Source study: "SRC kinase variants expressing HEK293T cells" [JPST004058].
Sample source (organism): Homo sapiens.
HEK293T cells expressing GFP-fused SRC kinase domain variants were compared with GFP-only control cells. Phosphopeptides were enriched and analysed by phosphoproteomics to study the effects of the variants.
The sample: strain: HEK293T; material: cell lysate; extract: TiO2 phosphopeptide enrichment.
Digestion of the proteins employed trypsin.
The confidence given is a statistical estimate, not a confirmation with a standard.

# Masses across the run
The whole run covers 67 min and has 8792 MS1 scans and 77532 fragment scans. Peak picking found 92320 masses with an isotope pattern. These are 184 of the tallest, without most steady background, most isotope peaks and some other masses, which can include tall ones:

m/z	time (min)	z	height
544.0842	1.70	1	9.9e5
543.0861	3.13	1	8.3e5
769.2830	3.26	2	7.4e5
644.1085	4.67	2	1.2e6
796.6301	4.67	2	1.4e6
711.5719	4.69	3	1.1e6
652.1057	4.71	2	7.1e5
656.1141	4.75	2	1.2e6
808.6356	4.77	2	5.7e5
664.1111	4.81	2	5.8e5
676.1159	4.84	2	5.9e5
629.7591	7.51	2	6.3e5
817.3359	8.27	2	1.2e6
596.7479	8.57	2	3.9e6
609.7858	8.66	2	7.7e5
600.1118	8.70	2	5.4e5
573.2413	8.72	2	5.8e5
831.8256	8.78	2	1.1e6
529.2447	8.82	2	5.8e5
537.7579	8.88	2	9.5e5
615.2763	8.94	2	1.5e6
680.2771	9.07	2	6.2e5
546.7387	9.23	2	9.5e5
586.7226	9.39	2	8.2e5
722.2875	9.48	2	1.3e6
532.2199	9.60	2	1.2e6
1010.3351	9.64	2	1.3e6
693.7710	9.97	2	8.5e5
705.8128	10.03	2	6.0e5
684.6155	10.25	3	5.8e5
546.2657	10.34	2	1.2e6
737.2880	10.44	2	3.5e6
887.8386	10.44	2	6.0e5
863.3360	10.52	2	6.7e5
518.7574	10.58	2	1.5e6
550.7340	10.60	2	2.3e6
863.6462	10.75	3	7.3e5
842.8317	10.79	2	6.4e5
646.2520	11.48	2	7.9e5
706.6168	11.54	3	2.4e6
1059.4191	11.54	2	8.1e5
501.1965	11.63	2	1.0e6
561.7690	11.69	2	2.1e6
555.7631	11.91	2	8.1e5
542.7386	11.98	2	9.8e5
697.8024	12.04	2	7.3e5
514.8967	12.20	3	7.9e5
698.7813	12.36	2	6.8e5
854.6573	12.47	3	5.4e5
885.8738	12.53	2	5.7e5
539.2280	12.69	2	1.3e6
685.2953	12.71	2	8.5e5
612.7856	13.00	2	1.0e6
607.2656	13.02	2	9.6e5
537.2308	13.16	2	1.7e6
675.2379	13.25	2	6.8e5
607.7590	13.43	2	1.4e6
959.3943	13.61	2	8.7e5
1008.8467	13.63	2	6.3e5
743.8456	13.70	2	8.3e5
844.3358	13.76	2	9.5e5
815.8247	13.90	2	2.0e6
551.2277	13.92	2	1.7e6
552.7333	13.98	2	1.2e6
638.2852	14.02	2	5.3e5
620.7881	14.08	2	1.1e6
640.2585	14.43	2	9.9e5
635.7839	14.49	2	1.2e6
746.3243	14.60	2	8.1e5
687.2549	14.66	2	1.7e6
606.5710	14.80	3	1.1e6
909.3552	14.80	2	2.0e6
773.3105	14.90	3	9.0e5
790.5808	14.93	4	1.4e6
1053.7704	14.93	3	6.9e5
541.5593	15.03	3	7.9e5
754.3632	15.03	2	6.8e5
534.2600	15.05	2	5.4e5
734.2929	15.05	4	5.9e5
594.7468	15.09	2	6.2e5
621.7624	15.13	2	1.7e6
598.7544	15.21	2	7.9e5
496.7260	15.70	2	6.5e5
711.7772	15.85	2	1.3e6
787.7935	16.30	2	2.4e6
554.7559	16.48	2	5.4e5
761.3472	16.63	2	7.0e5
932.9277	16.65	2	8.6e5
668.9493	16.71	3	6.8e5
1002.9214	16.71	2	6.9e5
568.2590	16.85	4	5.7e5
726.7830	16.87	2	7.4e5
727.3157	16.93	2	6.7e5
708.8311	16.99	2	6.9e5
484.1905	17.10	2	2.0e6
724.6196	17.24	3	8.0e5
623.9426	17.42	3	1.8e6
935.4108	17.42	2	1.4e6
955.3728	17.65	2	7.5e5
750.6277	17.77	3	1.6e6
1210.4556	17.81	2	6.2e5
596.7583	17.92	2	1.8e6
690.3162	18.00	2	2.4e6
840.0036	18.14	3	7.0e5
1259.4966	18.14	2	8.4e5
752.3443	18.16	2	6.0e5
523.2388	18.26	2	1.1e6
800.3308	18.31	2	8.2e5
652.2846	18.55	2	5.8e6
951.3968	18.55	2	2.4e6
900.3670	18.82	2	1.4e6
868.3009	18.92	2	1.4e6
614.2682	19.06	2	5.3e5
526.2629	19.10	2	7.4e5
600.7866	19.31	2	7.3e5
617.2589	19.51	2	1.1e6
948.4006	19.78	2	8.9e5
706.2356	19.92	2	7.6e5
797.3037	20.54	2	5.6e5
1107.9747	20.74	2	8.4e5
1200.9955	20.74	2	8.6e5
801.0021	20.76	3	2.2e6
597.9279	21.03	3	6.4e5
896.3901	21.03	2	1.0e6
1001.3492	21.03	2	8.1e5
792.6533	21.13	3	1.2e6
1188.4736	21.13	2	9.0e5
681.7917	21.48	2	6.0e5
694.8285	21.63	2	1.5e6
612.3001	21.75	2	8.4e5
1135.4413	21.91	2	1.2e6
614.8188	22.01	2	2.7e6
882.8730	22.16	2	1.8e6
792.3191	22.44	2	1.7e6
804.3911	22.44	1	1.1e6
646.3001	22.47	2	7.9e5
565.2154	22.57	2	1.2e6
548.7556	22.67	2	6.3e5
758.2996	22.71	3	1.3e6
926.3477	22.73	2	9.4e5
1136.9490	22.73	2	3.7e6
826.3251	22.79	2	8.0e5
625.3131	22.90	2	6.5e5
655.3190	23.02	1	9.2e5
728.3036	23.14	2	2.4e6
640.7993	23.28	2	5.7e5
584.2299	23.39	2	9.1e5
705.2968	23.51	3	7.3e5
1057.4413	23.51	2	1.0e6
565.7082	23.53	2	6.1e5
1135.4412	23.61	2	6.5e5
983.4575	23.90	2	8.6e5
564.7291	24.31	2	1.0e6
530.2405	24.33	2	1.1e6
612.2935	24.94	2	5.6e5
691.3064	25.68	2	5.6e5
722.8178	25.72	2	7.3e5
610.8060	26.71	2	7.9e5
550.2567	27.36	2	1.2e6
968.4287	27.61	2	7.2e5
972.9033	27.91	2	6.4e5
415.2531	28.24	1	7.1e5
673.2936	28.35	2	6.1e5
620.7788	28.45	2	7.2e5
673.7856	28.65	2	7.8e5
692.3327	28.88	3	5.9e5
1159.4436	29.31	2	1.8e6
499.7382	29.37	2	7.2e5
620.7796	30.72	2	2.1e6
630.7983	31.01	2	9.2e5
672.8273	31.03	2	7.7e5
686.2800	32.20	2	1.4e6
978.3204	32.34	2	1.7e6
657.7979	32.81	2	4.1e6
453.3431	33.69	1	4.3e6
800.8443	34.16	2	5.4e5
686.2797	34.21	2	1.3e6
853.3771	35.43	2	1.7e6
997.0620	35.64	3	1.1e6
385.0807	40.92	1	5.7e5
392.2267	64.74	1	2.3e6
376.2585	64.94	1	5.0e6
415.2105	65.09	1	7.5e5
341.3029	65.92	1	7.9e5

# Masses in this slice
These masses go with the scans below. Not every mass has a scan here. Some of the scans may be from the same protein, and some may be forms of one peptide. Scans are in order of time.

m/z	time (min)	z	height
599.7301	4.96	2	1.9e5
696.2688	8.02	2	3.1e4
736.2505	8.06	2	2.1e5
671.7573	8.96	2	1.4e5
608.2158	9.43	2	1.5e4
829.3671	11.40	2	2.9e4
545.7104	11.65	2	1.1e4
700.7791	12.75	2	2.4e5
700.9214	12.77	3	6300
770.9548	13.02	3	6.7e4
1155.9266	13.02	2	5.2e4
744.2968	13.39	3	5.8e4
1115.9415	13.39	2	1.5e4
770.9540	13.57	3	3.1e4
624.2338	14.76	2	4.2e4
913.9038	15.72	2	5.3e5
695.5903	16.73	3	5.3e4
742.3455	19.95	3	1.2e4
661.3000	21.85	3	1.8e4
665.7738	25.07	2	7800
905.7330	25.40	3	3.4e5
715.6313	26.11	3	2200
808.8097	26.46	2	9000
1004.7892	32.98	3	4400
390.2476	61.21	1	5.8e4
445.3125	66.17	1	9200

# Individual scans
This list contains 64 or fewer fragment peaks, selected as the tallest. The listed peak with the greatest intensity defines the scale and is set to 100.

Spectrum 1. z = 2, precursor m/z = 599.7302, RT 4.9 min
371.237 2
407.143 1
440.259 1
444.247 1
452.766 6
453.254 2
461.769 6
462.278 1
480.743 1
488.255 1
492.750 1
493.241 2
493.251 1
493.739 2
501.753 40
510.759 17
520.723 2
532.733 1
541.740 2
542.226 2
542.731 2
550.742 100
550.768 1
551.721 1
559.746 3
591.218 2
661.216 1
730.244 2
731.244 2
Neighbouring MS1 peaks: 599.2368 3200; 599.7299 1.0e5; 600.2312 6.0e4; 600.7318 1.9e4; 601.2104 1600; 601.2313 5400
Candidate: S[+79.9663]RT[+79.9663]RS[+79.9663]PVR
ID confidence: fair, 65%
Annotation: y3 = 371.237, b3-H3PO4 = 407.143, y4-H3PO4 = 440.259, prec-H3PO4 2+ = 550.742, prec-NH3 2+ = 591.218, b4 = 661.216, b5-H3PO4 = 730.244

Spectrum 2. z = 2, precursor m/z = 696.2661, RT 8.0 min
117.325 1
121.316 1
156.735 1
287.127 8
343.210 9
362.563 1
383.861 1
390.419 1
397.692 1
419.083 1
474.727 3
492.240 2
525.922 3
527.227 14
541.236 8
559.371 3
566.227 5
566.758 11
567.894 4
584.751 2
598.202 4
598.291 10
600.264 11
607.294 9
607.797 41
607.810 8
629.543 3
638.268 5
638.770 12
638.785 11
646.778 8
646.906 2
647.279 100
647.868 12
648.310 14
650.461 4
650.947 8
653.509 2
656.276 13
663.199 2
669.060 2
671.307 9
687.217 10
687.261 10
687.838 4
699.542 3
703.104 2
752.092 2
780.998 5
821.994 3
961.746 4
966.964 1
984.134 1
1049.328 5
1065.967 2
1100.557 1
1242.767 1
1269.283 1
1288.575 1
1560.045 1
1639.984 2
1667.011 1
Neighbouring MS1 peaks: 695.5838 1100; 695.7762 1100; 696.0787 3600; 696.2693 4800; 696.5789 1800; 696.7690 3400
Candidate: GGSGY[+79.9663]HSRS[+79.9663]PAR
ID confidence: speculative, 25%
Other candidates: GGS[+79.9663]GY[+79.9663]HSRSPAR - speculative, 10%; GGSGY[+79.9663]HS[+79.9663]RSPAR - speculative, 10%; GGS[+79.9663]GYHSRS[+79.9663]PAR - speculative, 10%
Annotation, taking the likeliest candidate: y3 = 343.210, prec-H3PO4 2+ = 647.279, y5-H2O = 648.310, prec-H2O 2+ = 687.261, b9 = 1049.328

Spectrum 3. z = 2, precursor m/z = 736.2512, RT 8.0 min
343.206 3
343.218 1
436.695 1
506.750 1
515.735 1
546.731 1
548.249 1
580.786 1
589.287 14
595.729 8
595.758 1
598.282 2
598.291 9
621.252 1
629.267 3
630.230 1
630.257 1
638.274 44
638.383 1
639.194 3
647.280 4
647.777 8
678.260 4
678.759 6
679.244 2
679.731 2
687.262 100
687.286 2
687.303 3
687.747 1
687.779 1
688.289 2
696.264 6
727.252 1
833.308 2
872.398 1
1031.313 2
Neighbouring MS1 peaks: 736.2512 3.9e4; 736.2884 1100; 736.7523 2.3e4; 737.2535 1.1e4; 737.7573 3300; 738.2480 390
Candidate: GGS[+79.9663]GYHS[+79.9663]RS[+79.9663]PAR
ID confidence: fair, 75%
Annotation: y3 = 343.206, y7-H3PO4 2+ = 436.695, y9-H3PO4 2+ = 546.731, y9 2+ = 595.729, y10-H3PO4 2+ = 630.230, b6 = 639.194, prec-H3PO4 2+ = 687.262, prec-H2O 2+ = 727.252, y6 = 833.308, y7-H3PO4 = 872.398, b9-H3PO4 = 1031.313

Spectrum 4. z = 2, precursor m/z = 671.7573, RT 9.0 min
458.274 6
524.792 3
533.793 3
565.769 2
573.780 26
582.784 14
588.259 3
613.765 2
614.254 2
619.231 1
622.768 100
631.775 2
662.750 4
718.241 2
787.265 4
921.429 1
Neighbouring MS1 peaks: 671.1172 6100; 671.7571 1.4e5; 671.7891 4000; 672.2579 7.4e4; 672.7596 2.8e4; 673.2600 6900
Candidate: S[+79.9663]RS[+79.9663]RAS[+79.9663]PVSR
ID confidence: good, 90%
Annotation: y4 = 458.274, y9 2+ = 588.259, prec-H3PO4 2+ = 622.768, prec-H2O 2+ = 662.750, b5 = 718.241, b6-H3PO4 = 787.265, y8-H3PO4 = 921.429

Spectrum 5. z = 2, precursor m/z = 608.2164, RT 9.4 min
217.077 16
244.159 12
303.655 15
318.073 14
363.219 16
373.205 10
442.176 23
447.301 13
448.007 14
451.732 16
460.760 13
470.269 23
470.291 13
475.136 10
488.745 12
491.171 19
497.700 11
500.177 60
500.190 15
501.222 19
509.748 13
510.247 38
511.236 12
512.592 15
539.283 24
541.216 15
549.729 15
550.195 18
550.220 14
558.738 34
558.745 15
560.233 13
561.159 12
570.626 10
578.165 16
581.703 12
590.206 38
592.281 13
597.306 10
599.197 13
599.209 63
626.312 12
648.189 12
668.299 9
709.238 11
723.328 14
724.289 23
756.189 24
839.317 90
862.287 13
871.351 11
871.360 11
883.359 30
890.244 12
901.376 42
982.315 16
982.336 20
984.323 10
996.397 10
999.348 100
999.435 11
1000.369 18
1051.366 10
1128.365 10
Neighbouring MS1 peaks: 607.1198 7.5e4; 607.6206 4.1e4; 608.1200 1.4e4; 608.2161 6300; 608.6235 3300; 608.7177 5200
Candidate: SEC[+57.0215]DSS[+79.9663]PEPK
ID confidence: good, 90%
Other candidates: SEC[+57.0215]DS[+79.9663]SPEPK - speculative, 10%
Annotation, taking the likeliest candidate: y3 = 373.205, y8-H2O 2+ = 491.171, y8 2+ = 500.177, y5-H3PO4 = 539.283, b5-H2O = 561.159, prec-H2O 2+ = 599.209, y6-H3PO4 = 626.312, b6-H3PO4 = 648.189, y6 = 724.289, y7 = 839.317, y8-H3PO4 = 901.376, y8-NH3 = 982.315, y8 = 999.348

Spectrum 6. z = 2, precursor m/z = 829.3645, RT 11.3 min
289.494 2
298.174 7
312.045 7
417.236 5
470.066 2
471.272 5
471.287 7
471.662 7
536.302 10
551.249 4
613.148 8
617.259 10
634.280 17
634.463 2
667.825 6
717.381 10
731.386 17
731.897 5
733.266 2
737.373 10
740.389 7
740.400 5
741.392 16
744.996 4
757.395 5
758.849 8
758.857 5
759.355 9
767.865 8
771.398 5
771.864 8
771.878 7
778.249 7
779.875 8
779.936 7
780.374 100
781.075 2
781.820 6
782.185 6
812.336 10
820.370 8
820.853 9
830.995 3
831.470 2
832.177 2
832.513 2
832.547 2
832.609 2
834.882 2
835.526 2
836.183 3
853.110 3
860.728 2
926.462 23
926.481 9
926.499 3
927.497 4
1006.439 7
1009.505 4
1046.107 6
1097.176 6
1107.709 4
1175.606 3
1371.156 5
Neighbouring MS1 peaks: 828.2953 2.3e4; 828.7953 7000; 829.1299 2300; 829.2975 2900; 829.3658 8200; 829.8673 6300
Candidate: ARS[+79.9663]RT[+79.9663]PPSAPSQSR
ID confidence: tentative, 40%
Other candidates: ARS[+79.9663]RTPPSAPSQS[+79.9663]R - speculative, 5%; ARS[+79.9663]RTPPSAPS[+79.9663]QSR - speculative, 5%
Annotation, taking the likeliest candidate: b4 = 551.249, b5-H3PO4 = 634.280, prec-H3PO4 2+ = 780.374, prec-H2O 2+ = 820.370, prec-NH3 2+ = 820.853, y9 = 926.462, y10-H3PO4 = 1009.505

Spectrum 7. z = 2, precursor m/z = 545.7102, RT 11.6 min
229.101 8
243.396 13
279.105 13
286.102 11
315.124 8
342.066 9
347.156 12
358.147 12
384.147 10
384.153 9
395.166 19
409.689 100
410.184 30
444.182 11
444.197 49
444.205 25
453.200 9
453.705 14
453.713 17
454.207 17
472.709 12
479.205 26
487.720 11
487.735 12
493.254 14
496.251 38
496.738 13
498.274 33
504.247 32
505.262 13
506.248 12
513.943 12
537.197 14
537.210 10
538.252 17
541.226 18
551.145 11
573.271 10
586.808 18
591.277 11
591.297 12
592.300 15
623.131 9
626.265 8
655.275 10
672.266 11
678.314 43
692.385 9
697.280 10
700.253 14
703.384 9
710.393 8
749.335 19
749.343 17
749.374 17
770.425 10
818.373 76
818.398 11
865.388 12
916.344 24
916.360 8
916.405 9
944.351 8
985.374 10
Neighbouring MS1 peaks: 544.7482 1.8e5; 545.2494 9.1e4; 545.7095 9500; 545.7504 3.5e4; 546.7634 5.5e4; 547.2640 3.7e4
Candidate: SSS[+79.9663]ASSPEMK
ID confidence: firm, 98%
Annotation: b4-H3PO4 = 315.124, b3 = 342.066, y8-H3PO4 2+ = 409.689, y9-H3PO4 2+ = 453.200, y4 = 504.247, prec-NH3 2+ = 537.197, y5-H2O = 573.271, y5 = 591.277, y6 = 678.314, y7 = 749.343, y8-H3PO4 = 818.373, y8 = 916.344, y9-H2O = 985.374

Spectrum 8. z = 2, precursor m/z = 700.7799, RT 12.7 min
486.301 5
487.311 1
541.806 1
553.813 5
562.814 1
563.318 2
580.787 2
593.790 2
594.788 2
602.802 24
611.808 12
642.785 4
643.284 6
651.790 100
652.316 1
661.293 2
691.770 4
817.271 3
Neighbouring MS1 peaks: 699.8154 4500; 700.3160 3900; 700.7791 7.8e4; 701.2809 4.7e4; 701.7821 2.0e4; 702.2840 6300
Candidate: S[+79.9663]RS[+79.9663]RTS[+79.9663]PITR
ID confidence: speculative, 30%
Other candidates: S[+79.9663]RSRT[+79.9663]S[+79.9663]PITR - speculative, 10%; SRS[+79.9663]RT[+79.9663]S[+79.9663]PITR - speculative, 5%
Annotation, taking the likeliest candidate: y4 = 486.301, prec-H3PO4 2+ = 651.790, prec-H2O 2+ = 691.770, b6-H3PO4 = 817.271

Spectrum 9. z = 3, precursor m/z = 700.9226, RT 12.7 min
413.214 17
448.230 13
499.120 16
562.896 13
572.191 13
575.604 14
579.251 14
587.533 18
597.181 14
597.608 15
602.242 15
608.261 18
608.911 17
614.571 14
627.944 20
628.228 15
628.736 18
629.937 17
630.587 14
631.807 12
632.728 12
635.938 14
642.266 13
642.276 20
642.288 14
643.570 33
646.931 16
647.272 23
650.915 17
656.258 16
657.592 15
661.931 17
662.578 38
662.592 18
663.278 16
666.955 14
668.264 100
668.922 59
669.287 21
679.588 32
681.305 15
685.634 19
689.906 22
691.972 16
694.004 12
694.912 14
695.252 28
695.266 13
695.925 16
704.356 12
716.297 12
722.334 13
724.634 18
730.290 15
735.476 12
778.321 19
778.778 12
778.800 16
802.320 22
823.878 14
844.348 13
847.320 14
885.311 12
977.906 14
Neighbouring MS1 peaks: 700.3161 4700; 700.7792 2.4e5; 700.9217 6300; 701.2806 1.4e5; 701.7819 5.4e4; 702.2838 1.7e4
Candidate: none found

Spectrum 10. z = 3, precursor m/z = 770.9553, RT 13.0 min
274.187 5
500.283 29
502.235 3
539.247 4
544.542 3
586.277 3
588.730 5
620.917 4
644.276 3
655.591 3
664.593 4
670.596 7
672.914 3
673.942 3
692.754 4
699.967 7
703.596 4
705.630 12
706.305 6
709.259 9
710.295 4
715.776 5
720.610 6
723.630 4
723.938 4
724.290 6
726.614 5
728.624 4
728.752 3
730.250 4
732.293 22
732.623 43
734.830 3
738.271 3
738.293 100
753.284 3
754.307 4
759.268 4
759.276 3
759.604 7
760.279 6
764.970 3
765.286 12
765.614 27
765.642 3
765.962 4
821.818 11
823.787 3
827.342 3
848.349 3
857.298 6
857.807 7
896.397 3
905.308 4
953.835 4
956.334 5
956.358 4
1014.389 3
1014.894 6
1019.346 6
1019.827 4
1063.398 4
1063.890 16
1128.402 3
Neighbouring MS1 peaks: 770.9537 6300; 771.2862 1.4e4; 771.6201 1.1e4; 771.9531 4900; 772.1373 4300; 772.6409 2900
Candidate: GQSQTS[+79.9663]PDHRS[+79.9663]DTSS[+79.9663]PEVR
ID confidence: fair, 70%
Other candidates: GQSQTS[+79.9663]PDHRS[+79.9663]DTS[+79.9663]SPEVR - speculative, 10%; GQSQTS[+79.9663]PDHRSDT[+79.9663]SS[+79.9663]PEVR - speculative, 5%; GQSQTS[+79.9663]PDHRSDTS[+79.9663]S[+79.9663]PEVR - speculative, 5%
Annotation, taking the likeliest candidate: y2 = 274.187, y4 = 500.283, b5 = 502.235, y17 3+ = 709.259, y11 2+ = 715.776, y12-H3PO4 2+ = 724.290, b12 2+ = 728.752, prec-H3PO4 3+ = 738.293, y6 = 754.307, prec-NH3 3+ = 765.286, prec-NH3 3+ iso1 = 765.614, y13 2+ = 821.818, b15-H3PO4 2+ = 857.298, b15-H3PO4 2+ iso1 = 857.807, y14 2+ = 905.308, y17-H3PO4 2+ = 1014.389, y17-H3PO4 2+ iso1 = 1014.894, b17 2+ = 1019.346, y17 2+ = 1063.398

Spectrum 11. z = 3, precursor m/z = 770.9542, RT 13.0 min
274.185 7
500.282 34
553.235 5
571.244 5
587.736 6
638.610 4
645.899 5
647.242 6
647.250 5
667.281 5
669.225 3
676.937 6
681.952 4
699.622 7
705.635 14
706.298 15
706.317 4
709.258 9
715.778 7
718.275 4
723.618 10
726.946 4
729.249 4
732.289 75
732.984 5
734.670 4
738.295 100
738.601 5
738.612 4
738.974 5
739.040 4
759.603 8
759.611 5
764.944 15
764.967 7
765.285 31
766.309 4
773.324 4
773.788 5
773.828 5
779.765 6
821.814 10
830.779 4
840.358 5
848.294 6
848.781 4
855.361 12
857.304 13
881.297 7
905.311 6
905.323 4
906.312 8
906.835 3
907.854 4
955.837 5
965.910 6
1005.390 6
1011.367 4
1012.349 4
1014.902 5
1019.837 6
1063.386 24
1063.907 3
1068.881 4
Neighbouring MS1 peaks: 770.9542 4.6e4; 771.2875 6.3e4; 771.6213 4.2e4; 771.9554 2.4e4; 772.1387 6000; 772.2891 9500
Candidate: GQSQTS[+79.9663]PDHRS[+79.9663]DTSS[+79.9663]PEVR
ID confidence: good, 85%
Other candidates: GQSQTS[+79.9663]PDHRSDTS[+79.9663]S[+79.9663]PEVR - speculative, 10%
Annotation, taking the likeliest candidate: y2 = 274.185, y4 = 500.282, b6-H3PO4 = 571.244, b10 2+ = 587.736, y10 2+ = 647.250, y5 = 667.281, b6 = 669.225, y17 3+ = 709.258, y11 2+ = 715.778, prec-H3PO4 3+ = 738.295, prec-H2O 3+ = 764.944, prec-NH3 3+ = 765.285, y13 2+ = 821.814, y7 = 855.361, b15-H3PO4 2+ = 857.304, b8 = 881.297, y14 2+ = 905.311, y15 2+ = 955.837, y16-NH3 2+ = 1011.367, y17 2+ = 1063.386, b18 2+ = 1068.881

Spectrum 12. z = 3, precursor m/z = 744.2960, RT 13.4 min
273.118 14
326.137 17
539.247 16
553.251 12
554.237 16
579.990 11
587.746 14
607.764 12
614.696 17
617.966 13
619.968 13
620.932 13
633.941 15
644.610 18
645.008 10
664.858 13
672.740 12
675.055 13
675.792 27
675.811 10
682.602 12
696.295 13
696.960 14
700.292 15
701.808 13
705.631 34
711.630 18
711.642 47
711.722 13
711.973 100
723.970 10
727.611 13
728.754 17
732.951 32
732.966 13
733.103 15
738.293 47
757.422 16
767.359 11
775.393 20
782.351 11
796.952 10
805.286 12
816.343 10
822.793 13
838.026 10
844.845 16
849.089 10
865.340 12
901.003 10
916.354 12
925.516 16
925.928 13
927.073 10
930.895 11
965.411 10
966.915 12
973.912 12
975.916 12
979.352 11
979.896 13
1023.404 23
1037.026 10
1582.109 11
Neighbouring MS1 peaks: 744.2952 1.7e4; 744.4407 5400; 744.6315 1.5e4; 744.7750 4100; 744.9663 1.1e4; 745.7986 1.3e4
Compared with scan 11, this peptide measures about 79.97 Da lighter. Recurring here: scan 11's b10 2+. Moved by the same mass, divided by the ion's charge: that scan's y7 to 775.393, y11 2+ to 675.792, y14 2+ to 865.340, y17 2+ to 1023.404, y17 3+ to 682.602.
Candidate: GQSQTS[+79.9663]PDHRS[+79.9663]DTSSPEVR
ID confidence: good, 90%
Annotation: b3 = 273.118, b10 2+ = 587.746, y11 2+ = 675.792, y17 3+ = 682.602, prec-H3PO4 3+ = 711.642, prec-H3PO4 3+ iso1 = 711.973, b12 2+ = 728.754, prec-H2O 3+ = 738.293, y7 = 775.393, y14-H3PO4 2+ = 816.343, b14 2+ = 822.793, y14 2+ = 865.340, y16-H3PO4 2+ = 930.895, b17 2+ = 979.352, y16 2+ = 979.896, y17 2+ = 1023.404

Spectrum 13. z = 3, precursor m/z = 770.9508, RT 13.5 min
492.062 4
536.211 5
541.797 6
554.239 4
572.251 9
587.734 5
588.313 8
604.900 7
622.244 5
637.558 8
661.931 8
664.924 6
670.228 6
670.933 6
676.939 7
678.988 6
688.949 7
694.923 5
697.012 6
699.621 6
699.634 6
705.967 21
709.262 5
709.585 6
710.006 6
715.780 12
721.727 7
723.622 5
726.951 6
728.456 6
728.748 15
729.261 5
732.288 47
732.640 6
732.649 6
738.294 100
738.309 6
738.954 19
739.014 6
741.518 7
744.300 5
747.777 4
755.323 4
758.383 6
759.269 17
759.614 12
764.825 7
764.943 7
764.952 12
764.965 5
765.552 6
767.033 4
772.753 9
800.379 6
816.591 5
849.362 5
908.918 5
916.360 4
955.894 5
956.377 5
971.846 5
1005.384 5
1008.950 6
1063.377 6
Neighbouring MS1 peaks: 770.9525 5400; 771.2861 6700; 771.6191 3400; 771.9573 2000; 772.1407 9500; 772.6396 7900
Candidate: no reliable match

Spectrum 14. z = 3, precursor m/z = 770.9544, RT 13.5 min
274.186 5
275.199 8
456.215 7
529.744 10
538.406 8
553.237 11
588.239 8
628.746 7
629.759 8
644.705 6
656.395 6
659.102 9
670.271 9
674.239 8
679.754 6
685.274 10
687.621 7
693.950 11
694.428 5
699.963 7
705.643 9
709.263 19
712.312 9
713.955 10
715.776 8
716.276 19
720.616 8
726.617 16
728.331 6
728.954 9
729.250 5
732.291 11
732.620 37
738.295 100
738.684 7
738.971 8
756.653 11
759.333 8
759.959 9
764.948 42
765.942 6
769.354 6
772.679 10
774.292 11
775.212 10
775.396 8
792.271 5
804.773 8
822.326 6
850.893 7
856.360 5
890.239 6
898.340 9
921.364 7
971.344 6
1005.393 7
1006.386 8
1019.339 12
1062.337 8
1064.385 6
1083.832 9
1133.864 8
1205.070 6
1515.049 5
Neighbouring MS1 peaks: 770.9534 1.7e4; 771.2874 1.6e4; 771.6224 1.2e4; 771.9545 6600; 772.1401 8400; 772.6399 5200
Candidate: none found

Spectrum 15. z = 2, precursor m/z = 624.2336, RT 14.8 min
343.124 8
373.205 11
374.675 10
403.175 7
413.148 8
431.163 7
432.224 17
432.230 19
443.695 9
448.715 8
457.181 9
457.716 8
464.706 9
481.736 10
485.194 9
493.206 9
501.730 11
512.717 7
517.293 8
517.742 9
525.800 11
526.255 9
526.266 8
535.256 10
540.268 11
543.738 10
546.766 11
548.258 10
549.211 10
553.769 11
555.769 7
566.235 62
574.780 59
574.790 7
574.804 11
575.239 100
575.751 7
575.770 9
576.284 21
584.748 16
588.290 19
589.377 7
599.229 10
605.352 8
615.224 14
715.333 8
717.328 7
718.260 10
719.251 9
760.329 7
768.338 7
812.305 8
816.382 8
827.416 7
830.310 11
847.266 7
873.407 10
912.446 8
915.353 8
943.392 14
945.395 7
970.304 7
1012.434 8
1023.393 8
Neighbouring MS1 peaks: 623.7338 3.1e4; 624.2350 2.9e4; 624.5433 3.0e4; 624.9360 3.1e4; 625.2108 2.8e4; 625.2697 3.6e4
Candidate: HS[+79.9663]LSGSS[+79.9663]PGMK
ID confidence: fair, 75%
Other candidates: HS[+79.9663]LSGS[+79.9663]SPGMK - speculative, 15%; HS[+79.9663]LS[+79.9663]GSSPGMK - speculative, 5%
Annotation, taking the likeliest candidate: y4 = 432.230, prec-H3PO4 2+ = 575.239, y5 = 599.229, prec-H2O 2+ = 615.224, b7-H3PO4 = 718.260, y8-H2O = 812.305, y8 = 830.310, y9 = 943.392, b9 = 970.304

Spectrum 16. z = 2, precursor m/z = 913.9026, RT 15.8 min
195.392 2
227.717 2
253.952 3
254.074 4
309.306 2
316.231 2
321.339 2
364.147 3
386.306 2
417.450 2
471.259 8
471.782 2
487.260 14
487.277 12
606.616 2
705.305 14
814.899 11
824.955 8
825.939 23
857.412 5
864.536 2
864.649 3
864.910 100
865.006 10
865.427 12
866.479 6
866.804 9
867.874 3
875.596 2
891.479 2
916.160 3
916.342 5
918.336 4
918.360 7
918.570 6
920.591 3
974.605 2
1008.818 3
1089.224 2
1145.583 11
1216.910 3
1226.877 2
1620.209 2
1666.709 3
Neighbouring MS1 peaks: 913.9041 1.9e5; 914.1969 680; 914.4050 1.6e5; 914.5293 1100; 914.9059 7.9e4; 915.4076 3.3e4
Candidate: T[+79.9663]HTTALAGRSPS[+79.9663]PASGR
ID confidence: speculative, 25%
Other candidates: T[+79.9663]HTTALAGRS[+79.9663]PSPASGR - speculative, 15%
Annotation, taking the likeliest candidate: y5 = 487.260, b6 = 705.305, prec-H3PO4 2+ = 864.910, b9-H3PO4 = 891.479

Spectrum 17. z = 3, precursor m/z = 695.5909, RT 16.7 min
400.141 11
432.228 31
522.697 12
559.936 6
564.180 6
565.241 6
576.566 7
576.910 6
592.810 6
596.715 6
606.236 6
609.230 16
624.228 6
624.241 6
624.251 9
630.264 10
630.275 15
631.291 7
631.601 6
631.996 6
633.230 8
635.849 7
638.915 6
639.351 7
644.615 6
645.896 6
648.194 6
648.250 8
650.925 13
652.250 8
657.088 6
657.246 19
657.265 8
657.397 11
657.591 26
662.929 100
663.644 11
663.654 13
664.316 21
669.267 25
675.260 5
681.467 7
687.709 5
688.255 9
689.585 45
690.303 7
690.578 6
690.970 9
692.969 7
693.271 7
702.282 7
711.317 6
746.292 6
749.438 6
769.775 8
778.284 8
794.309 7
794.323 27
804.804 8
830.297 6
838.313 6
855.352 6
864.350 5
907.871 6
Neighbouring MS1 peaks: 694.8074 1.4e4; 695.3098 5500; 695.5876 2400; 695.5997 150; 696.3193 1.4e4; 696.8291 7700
Candidate: DGSGT[+79.9663]PSRHS[+79.9663]LSGSS[+79.9663]PGMK
ID confidence: speculative, 25%
Other candidates: DGSGT[+79.9663]PSRHS[+79.9663]LS[+79.9663]GSSPGMK - speculative, 25%; DGSGT[+79.9663]PSRHSLS[+79.9663]GSS[+79.9663]PGMK - speculative, 10%; DGSGT[+79.9663]PSRHS[+79.9663]LSGS[+79.9663]SPGMK - speculative, 10%
Annotation, taking the likeliest candidate: b5-H3PO4 = 400.141, y4 = 432.228, b10-H3PO4 2+ = 522.697, y16 3+ = 609.230, y11 2+ = 624.228, y18 3+ = 657.246, prec-H3PO4 3+ = 662.929, prec-H2O 3+ = 689.585, y12-H2O 2+ = 693.271, y12 2+ = 702.282, b15-H3PO4 2+ = 778.284, y14 2+ = 794.323, b8 = 838.313, y16-H3PO4 2+ = 864.350, y17-H3PO4 2+ = 907.871

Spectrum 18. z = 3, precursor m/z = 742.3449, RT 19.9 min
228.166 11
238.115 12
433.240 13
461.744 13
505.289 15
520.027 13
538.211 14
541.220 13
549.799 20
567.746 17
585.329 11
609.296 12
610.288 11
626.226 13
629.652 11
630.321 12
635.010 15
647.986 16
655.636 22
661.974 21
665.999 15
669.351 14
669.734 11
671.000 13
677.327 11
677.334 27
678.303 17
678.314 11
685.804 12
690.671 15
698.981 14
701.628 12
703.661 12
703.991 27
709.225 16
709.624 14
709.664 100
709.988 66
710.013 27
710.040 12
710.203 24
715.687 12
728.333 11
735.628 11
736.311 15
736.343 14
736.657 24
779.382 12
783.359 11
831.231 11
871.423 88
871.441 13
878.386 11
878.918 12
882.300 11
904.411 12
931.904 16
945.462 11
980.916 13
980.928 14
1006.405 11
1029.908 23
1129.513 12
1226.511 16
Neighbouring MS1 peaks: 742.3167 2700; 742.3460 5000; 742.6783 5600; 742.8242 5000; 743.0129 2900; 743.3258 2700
Candidate: S[+79.9663]RSGSSQELDVKPSASPQER
ID confidence: speculative, 25%
Other candidates: SRSGS[+79.9663]SQELDVKPSASPQER - speculative, 15%; SRS[+79.9663]GSSQELDVKPSASPQER - speculative, 10%; SRSGSS[+79.9663]QELDVKPSASPQER - speculative, 10%
Annotation, taking the likeliest candidate: y10 2+ = 549.799, b13-H3PO4 2+ = 677.334, prec-H2O 3+ = 736.343, prec-NH3 3+ = 736.657, y8 = 871.423, b8-NH3 = 882.300, b11 = 1226.511

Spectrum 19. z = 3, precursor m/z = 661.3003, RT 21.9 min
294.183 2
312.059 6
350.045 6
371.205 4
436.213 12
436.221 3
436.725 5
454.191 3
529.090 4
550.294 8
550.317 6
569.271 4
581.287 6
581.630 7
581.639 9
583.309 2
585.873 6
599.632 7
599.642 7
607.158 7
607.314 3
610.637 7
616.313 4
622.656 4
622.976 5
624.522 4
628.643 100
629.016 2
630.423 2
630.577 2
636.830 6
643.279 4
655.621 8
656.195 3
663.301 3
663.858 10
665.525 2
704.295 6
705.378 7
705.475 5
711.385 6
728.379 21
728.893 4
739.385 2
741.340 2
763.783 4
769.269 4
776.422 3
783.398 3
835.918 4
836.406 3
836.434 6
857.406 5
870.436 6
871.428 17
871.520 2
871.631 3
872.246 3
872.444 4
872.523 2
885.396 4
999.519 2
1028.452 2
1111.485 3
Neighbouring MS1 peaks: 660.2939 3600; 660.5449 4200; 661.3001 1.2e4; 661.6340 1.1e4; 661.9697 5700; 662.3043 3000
Candidate: SGS[+79.9663]SQELDVKPSASPQER
ID confidence: fair, 70%
Other candidates: S[+79.9663]GSSQELDVKPSASPQER - speculative, 10%; SGSS[+79.9663]QELDVKPSASPQER - speculative, 5%
Annotation, taking the likeliest candidate: b3 = 312.059, y8 2+ = 436.213, y11 2+ = 607.314, y5 = 616.313, prec-H3PO4 3+ = 628.643, prec-NH3 3+ = 655.621, b6 = 656.195, y12 2+ = 663.858, y13 2+ = 728.379, b7 = 769.269, y14-H2O 2+ = 783.398, y15 2+ = 835.918, y16-H3PO4 2+ = 870.436, y8 = 871.428, b9-H3PO4 = 885.396, y9 = 999.519, b10 = 1111.485

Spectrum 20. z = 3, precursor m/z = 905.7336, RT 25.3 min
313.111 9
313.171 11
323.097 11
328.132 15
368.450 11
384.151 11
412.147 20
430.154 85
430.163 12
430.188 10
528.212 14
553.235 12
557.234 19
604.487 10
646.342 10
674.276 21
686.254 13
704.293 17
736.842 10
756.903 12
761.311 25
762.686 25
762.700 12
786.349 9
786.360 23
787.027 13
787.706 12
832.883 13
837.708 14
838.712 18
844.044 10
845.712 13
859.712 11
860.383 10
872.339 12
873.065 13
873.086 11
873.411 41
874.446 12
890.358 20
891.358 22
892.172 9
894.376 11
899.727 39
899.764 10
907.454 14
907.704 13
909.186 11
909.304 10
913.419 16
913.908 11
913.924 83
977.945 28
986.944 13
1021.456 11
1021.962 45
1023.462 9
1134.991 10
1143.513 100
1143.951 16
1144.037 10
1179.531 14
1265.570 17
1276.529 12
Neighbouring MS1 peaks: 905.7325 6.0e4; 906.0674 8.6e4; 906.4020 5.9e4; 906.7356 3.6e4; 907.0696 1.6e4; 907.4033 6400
Candidate: GEGDAPFSEPGTTSTQRPSS[+79.9663]PETATK
ID confidence: tentative, 40%
Other candidates: GEGDAPFSEPGTTSTQRPS[+79.9663]SPETATK - speculative, 10%
Annotation, taking the likeliest candidate: b5-H2O = 412.147, b5 = 430.154, y6 = 646.342, b7 = 674.276, b8 = 761.311, b9-H2O = 872.339, prec-H3PO4 3+ = 873.065, b9 = 890.358, b9 iso1 = 891.358, prec-H2O 3+ = 899.727, y17 2+ = 913.419, y18 2+ = 977.945, y19 2+ = 1021.456, y21-NH3 2+ = 1134.991, y21 2+ = 1143.513, b25-NH3 2+ = 1276.529

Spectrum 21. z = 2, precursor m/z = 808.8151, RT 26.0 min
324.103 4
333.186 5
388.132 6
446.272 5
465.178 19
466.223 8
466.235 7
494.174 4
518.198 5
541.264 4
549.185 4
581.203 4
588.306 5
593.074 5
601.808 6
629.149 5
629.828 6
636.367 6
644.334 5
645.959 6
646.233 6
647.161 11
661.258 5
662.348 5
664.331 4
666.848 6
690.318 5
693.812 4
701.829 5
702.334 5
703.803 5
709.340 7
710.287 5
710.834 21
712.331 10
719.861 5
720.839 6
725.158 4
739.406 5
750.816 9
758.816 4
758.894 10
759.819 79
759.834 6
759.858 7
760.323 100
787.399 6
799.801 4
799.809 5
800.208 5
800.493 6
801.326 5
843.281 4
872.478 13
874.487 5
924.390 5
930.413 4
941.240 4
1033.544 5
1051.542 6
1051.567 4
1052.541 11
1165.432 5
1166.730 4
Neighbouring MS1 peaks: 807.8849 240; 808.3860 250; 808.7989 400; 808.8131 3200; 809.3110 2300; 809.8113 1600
Candidate: S[+79.9663]RSS[+79.9663]S[+79.9663]PVTELASR
ID confidence: speculative, 20%
Other candidates: S[+79.9663]RS[+79.9663]SS[+79.9663]PVTELASR - speculative, 20%; SRS[+79.9663]S[+79.9663]S[+79.9663]PVTELASR - speculative, 10%
Annotation, taking the likeliest candidate: b2 = 324.103, y3 = 333.186, y4 = 446.272, b5-H3PO4 = 647.161, prec-H3PO4 2+ = 759.819, prec-H3PO4 2+ iso1 = 760.323, prec-H2O 2+ = 799.801, b7-H3PO4 = 843.281, y8 = 872.478, b7 = 941.240

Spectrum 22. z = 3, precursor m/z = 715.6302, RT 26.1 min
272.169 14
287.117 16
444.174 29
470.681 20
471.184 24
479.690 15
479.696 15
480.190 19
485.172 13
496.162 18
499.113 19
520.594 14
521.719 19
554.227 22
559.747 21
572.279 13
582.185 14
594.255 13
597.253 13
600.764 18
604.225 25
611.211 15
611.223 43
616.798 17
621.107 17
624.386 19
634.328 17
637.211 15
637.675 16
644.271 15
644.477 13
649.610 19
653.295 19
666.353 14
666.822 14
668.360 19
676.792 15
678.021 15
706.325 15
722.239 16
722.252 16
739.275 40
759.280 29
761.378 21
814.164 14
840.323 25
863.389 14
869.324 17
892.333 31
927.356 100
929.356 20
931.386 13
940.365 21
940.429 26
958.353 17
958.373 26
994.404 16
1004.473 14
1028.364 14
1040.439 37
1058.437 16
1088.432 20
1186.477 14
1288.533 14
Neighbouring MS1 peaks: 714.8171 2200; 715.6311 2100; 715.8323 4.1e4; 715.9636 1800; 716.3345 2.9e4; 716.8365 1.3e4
Candidate: QPEDDSSQAFIST[+79.9663]QN[+0.9840]GSPR
ID confidence: speculative, 30%
Annotation: y2 = 272.169, y10 2+ = 594.255, b7 = 759.280, y7 = 840.323, b8-H2O = 869.324, y8 = 927.356, b9-H2O = 940.365, b9 = 958.373, y9 = 1040.439, b12-NH3 = 1288.533

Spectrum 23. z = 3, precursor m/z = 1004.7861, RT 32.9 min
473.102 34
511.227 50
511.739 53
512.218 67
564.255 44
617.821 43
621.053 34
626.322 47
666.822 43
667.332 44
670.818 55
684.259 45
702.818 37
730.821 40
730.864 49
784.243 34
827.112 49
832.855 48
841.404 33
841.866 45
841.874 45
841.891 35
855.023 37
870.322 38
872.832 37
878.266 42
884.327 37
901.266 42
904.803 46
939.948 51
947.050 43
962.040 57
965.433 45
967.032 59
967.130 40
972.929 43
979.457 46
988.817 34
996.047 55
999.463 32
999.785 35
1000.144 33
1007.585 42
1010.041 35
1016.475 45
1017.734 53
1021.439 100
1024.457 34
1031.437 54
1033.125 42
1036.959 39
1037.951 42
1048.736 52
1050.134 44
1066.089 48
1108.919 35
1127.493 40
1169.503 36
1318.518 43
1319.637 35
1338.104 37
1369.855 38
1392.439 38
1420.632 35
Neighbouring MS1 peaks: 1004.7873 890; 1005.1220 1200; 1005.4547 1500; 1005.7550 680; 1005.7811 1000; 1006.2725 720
Candidate: HGGSPQPLATT[+79.9663]PLSQEPVNPPSEAS[+79.9663]PTR
ID confidence: speculative, 20%
Other candidates: HGGSPQPLAT[+79.9663]TPLSQEPVNPPSEAS[+79.9663]PTR - speculative, 15%; HGGS[+79.9663]PQPLATTPLSQEPVNPPSEAS[+79.9663]PTR - speculative, 15%
Annotation, taking the likeliest candidate: y9 2+ = 511.227, b6 = 564.255, y13 2+ = 730.821, y9 = 1021.439, b11 = 1127.493

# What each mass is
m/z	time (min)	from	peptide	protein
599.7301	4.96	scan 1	S[+79.9663]RT[+79.9663]RS[+79.9663]PVR (uncertain)	SRRM2, if the peptide is right
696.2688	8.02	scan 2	GGSGY[+79.9663]HSRS[+79.9663]PAR (only a guess)	SRRM2, if the peptide is right
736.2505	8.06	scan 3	GGS[+79.9663]GYHS[+79.9663]RS[+79.9663]PAR (uncertain)	SRRM2, if the peptide is right
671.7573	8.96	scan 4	S[+79.9663]RS[+79.9663]RAS[+79.9663]PVSR	SRRM2
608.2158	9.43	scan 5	SEC[+57.0215]DSS[+79.9663]PEPK (site uncertain)	SRRM2
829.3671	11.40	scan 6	ARS[+79.9663]RT[+79.9663]PPSAPSQSR (only a guess)	SRRM2, if the peptide is right
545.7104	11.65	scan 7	SSS[+79.9663]ASSPEMK	SRRM2
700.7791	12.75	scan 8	S[+79.9663]RS[+79.9663]RTS[+79.9663]PITR (only a guess)	SRRM2, if the peptide is right
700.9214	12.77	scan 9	unknown	-
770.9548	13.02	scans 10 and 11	GQSQTS[+79.9663]PDHRS[+79.9663]DTSS[+79.9663]PEVR (site uncertain)	SRRM2
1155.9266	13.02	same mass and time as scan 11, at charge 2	GQSQTS[+79.9663]PDHRS[+79.9663]DTSS[+79.9663]PEVR (site uncertain)	SRRM2
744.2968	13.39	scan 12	GQSQTS[+79.9663]PDHRS[+79.9663]DTSSPEVR	SRRM2
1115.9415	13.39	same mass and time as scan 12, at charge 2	GQSQTS[+79.9663]PDHRS[+79.9663]DTSSPEVR	SRRM2
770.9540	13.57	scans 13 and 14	unknown	-
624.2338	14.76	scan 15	HS[+79.9663]LSGSS[+79.9663]PGMK (site uncertain)	SRRM2
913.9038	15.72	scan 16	T[+79.9663]HTTALAGRSPS[+79.9663]PASGR (only a guess)	SRRM2, if the peptide is right
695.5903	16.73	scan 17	DGSGT[+79.9663]PSRHS[+79.9663]LSGSS[+79.9663]PGMK (only a guess)	SRRM2, if the peptide is right
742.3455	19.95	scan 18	S[+79.9663]RSGSSQELDVKPSASPQER (only a guess)	SRRM2, if the peptide is right
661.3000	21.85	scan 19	SGS[+79.9663]SQELDVKPSASPQER (site uncertain)	SRRM2
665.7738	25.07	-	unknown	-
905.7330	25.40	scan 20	GEGDAPFSEPGTTSTQRPSS[+79.9663]PETATK (only a guess)	SRRM2, if the peptide is right
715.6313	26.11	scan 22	QPEDDSSQAFIST[+79.9663]QN[+0.9840]GSPR (only a guess)	MAGI3, if the peptide is right
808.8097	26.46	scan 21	S[+79.9663]RSS[+79.9663]S[+79.9663]PVTELASR (only a guess)	SRRM2, if the peptide is right
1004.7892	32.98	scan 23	HGGSPQPLATT[+79.9663]PLSQEPVNPPSEAS[+79.9663]PTR (only a guess)	SRRM2, if the peptide is right
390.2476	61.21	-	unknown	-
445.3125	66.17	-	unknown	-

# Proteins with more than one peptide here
- Scans 4, 5, 7, 10, 11, 12, 15 and 19: 6 peptides of Serine/arginine repetitive matrix protein 2 (SRRM2, Q9UQ35). These scans cover residues 1059-1077, 1419-1428, 1457-1467, 1478-1487, 1539-1556 and 1911-1920 of its 2752 residues. Scans 1, 2, 3, 6, 8, 16, 17, 18, 20, 21 and 23 may belong here too.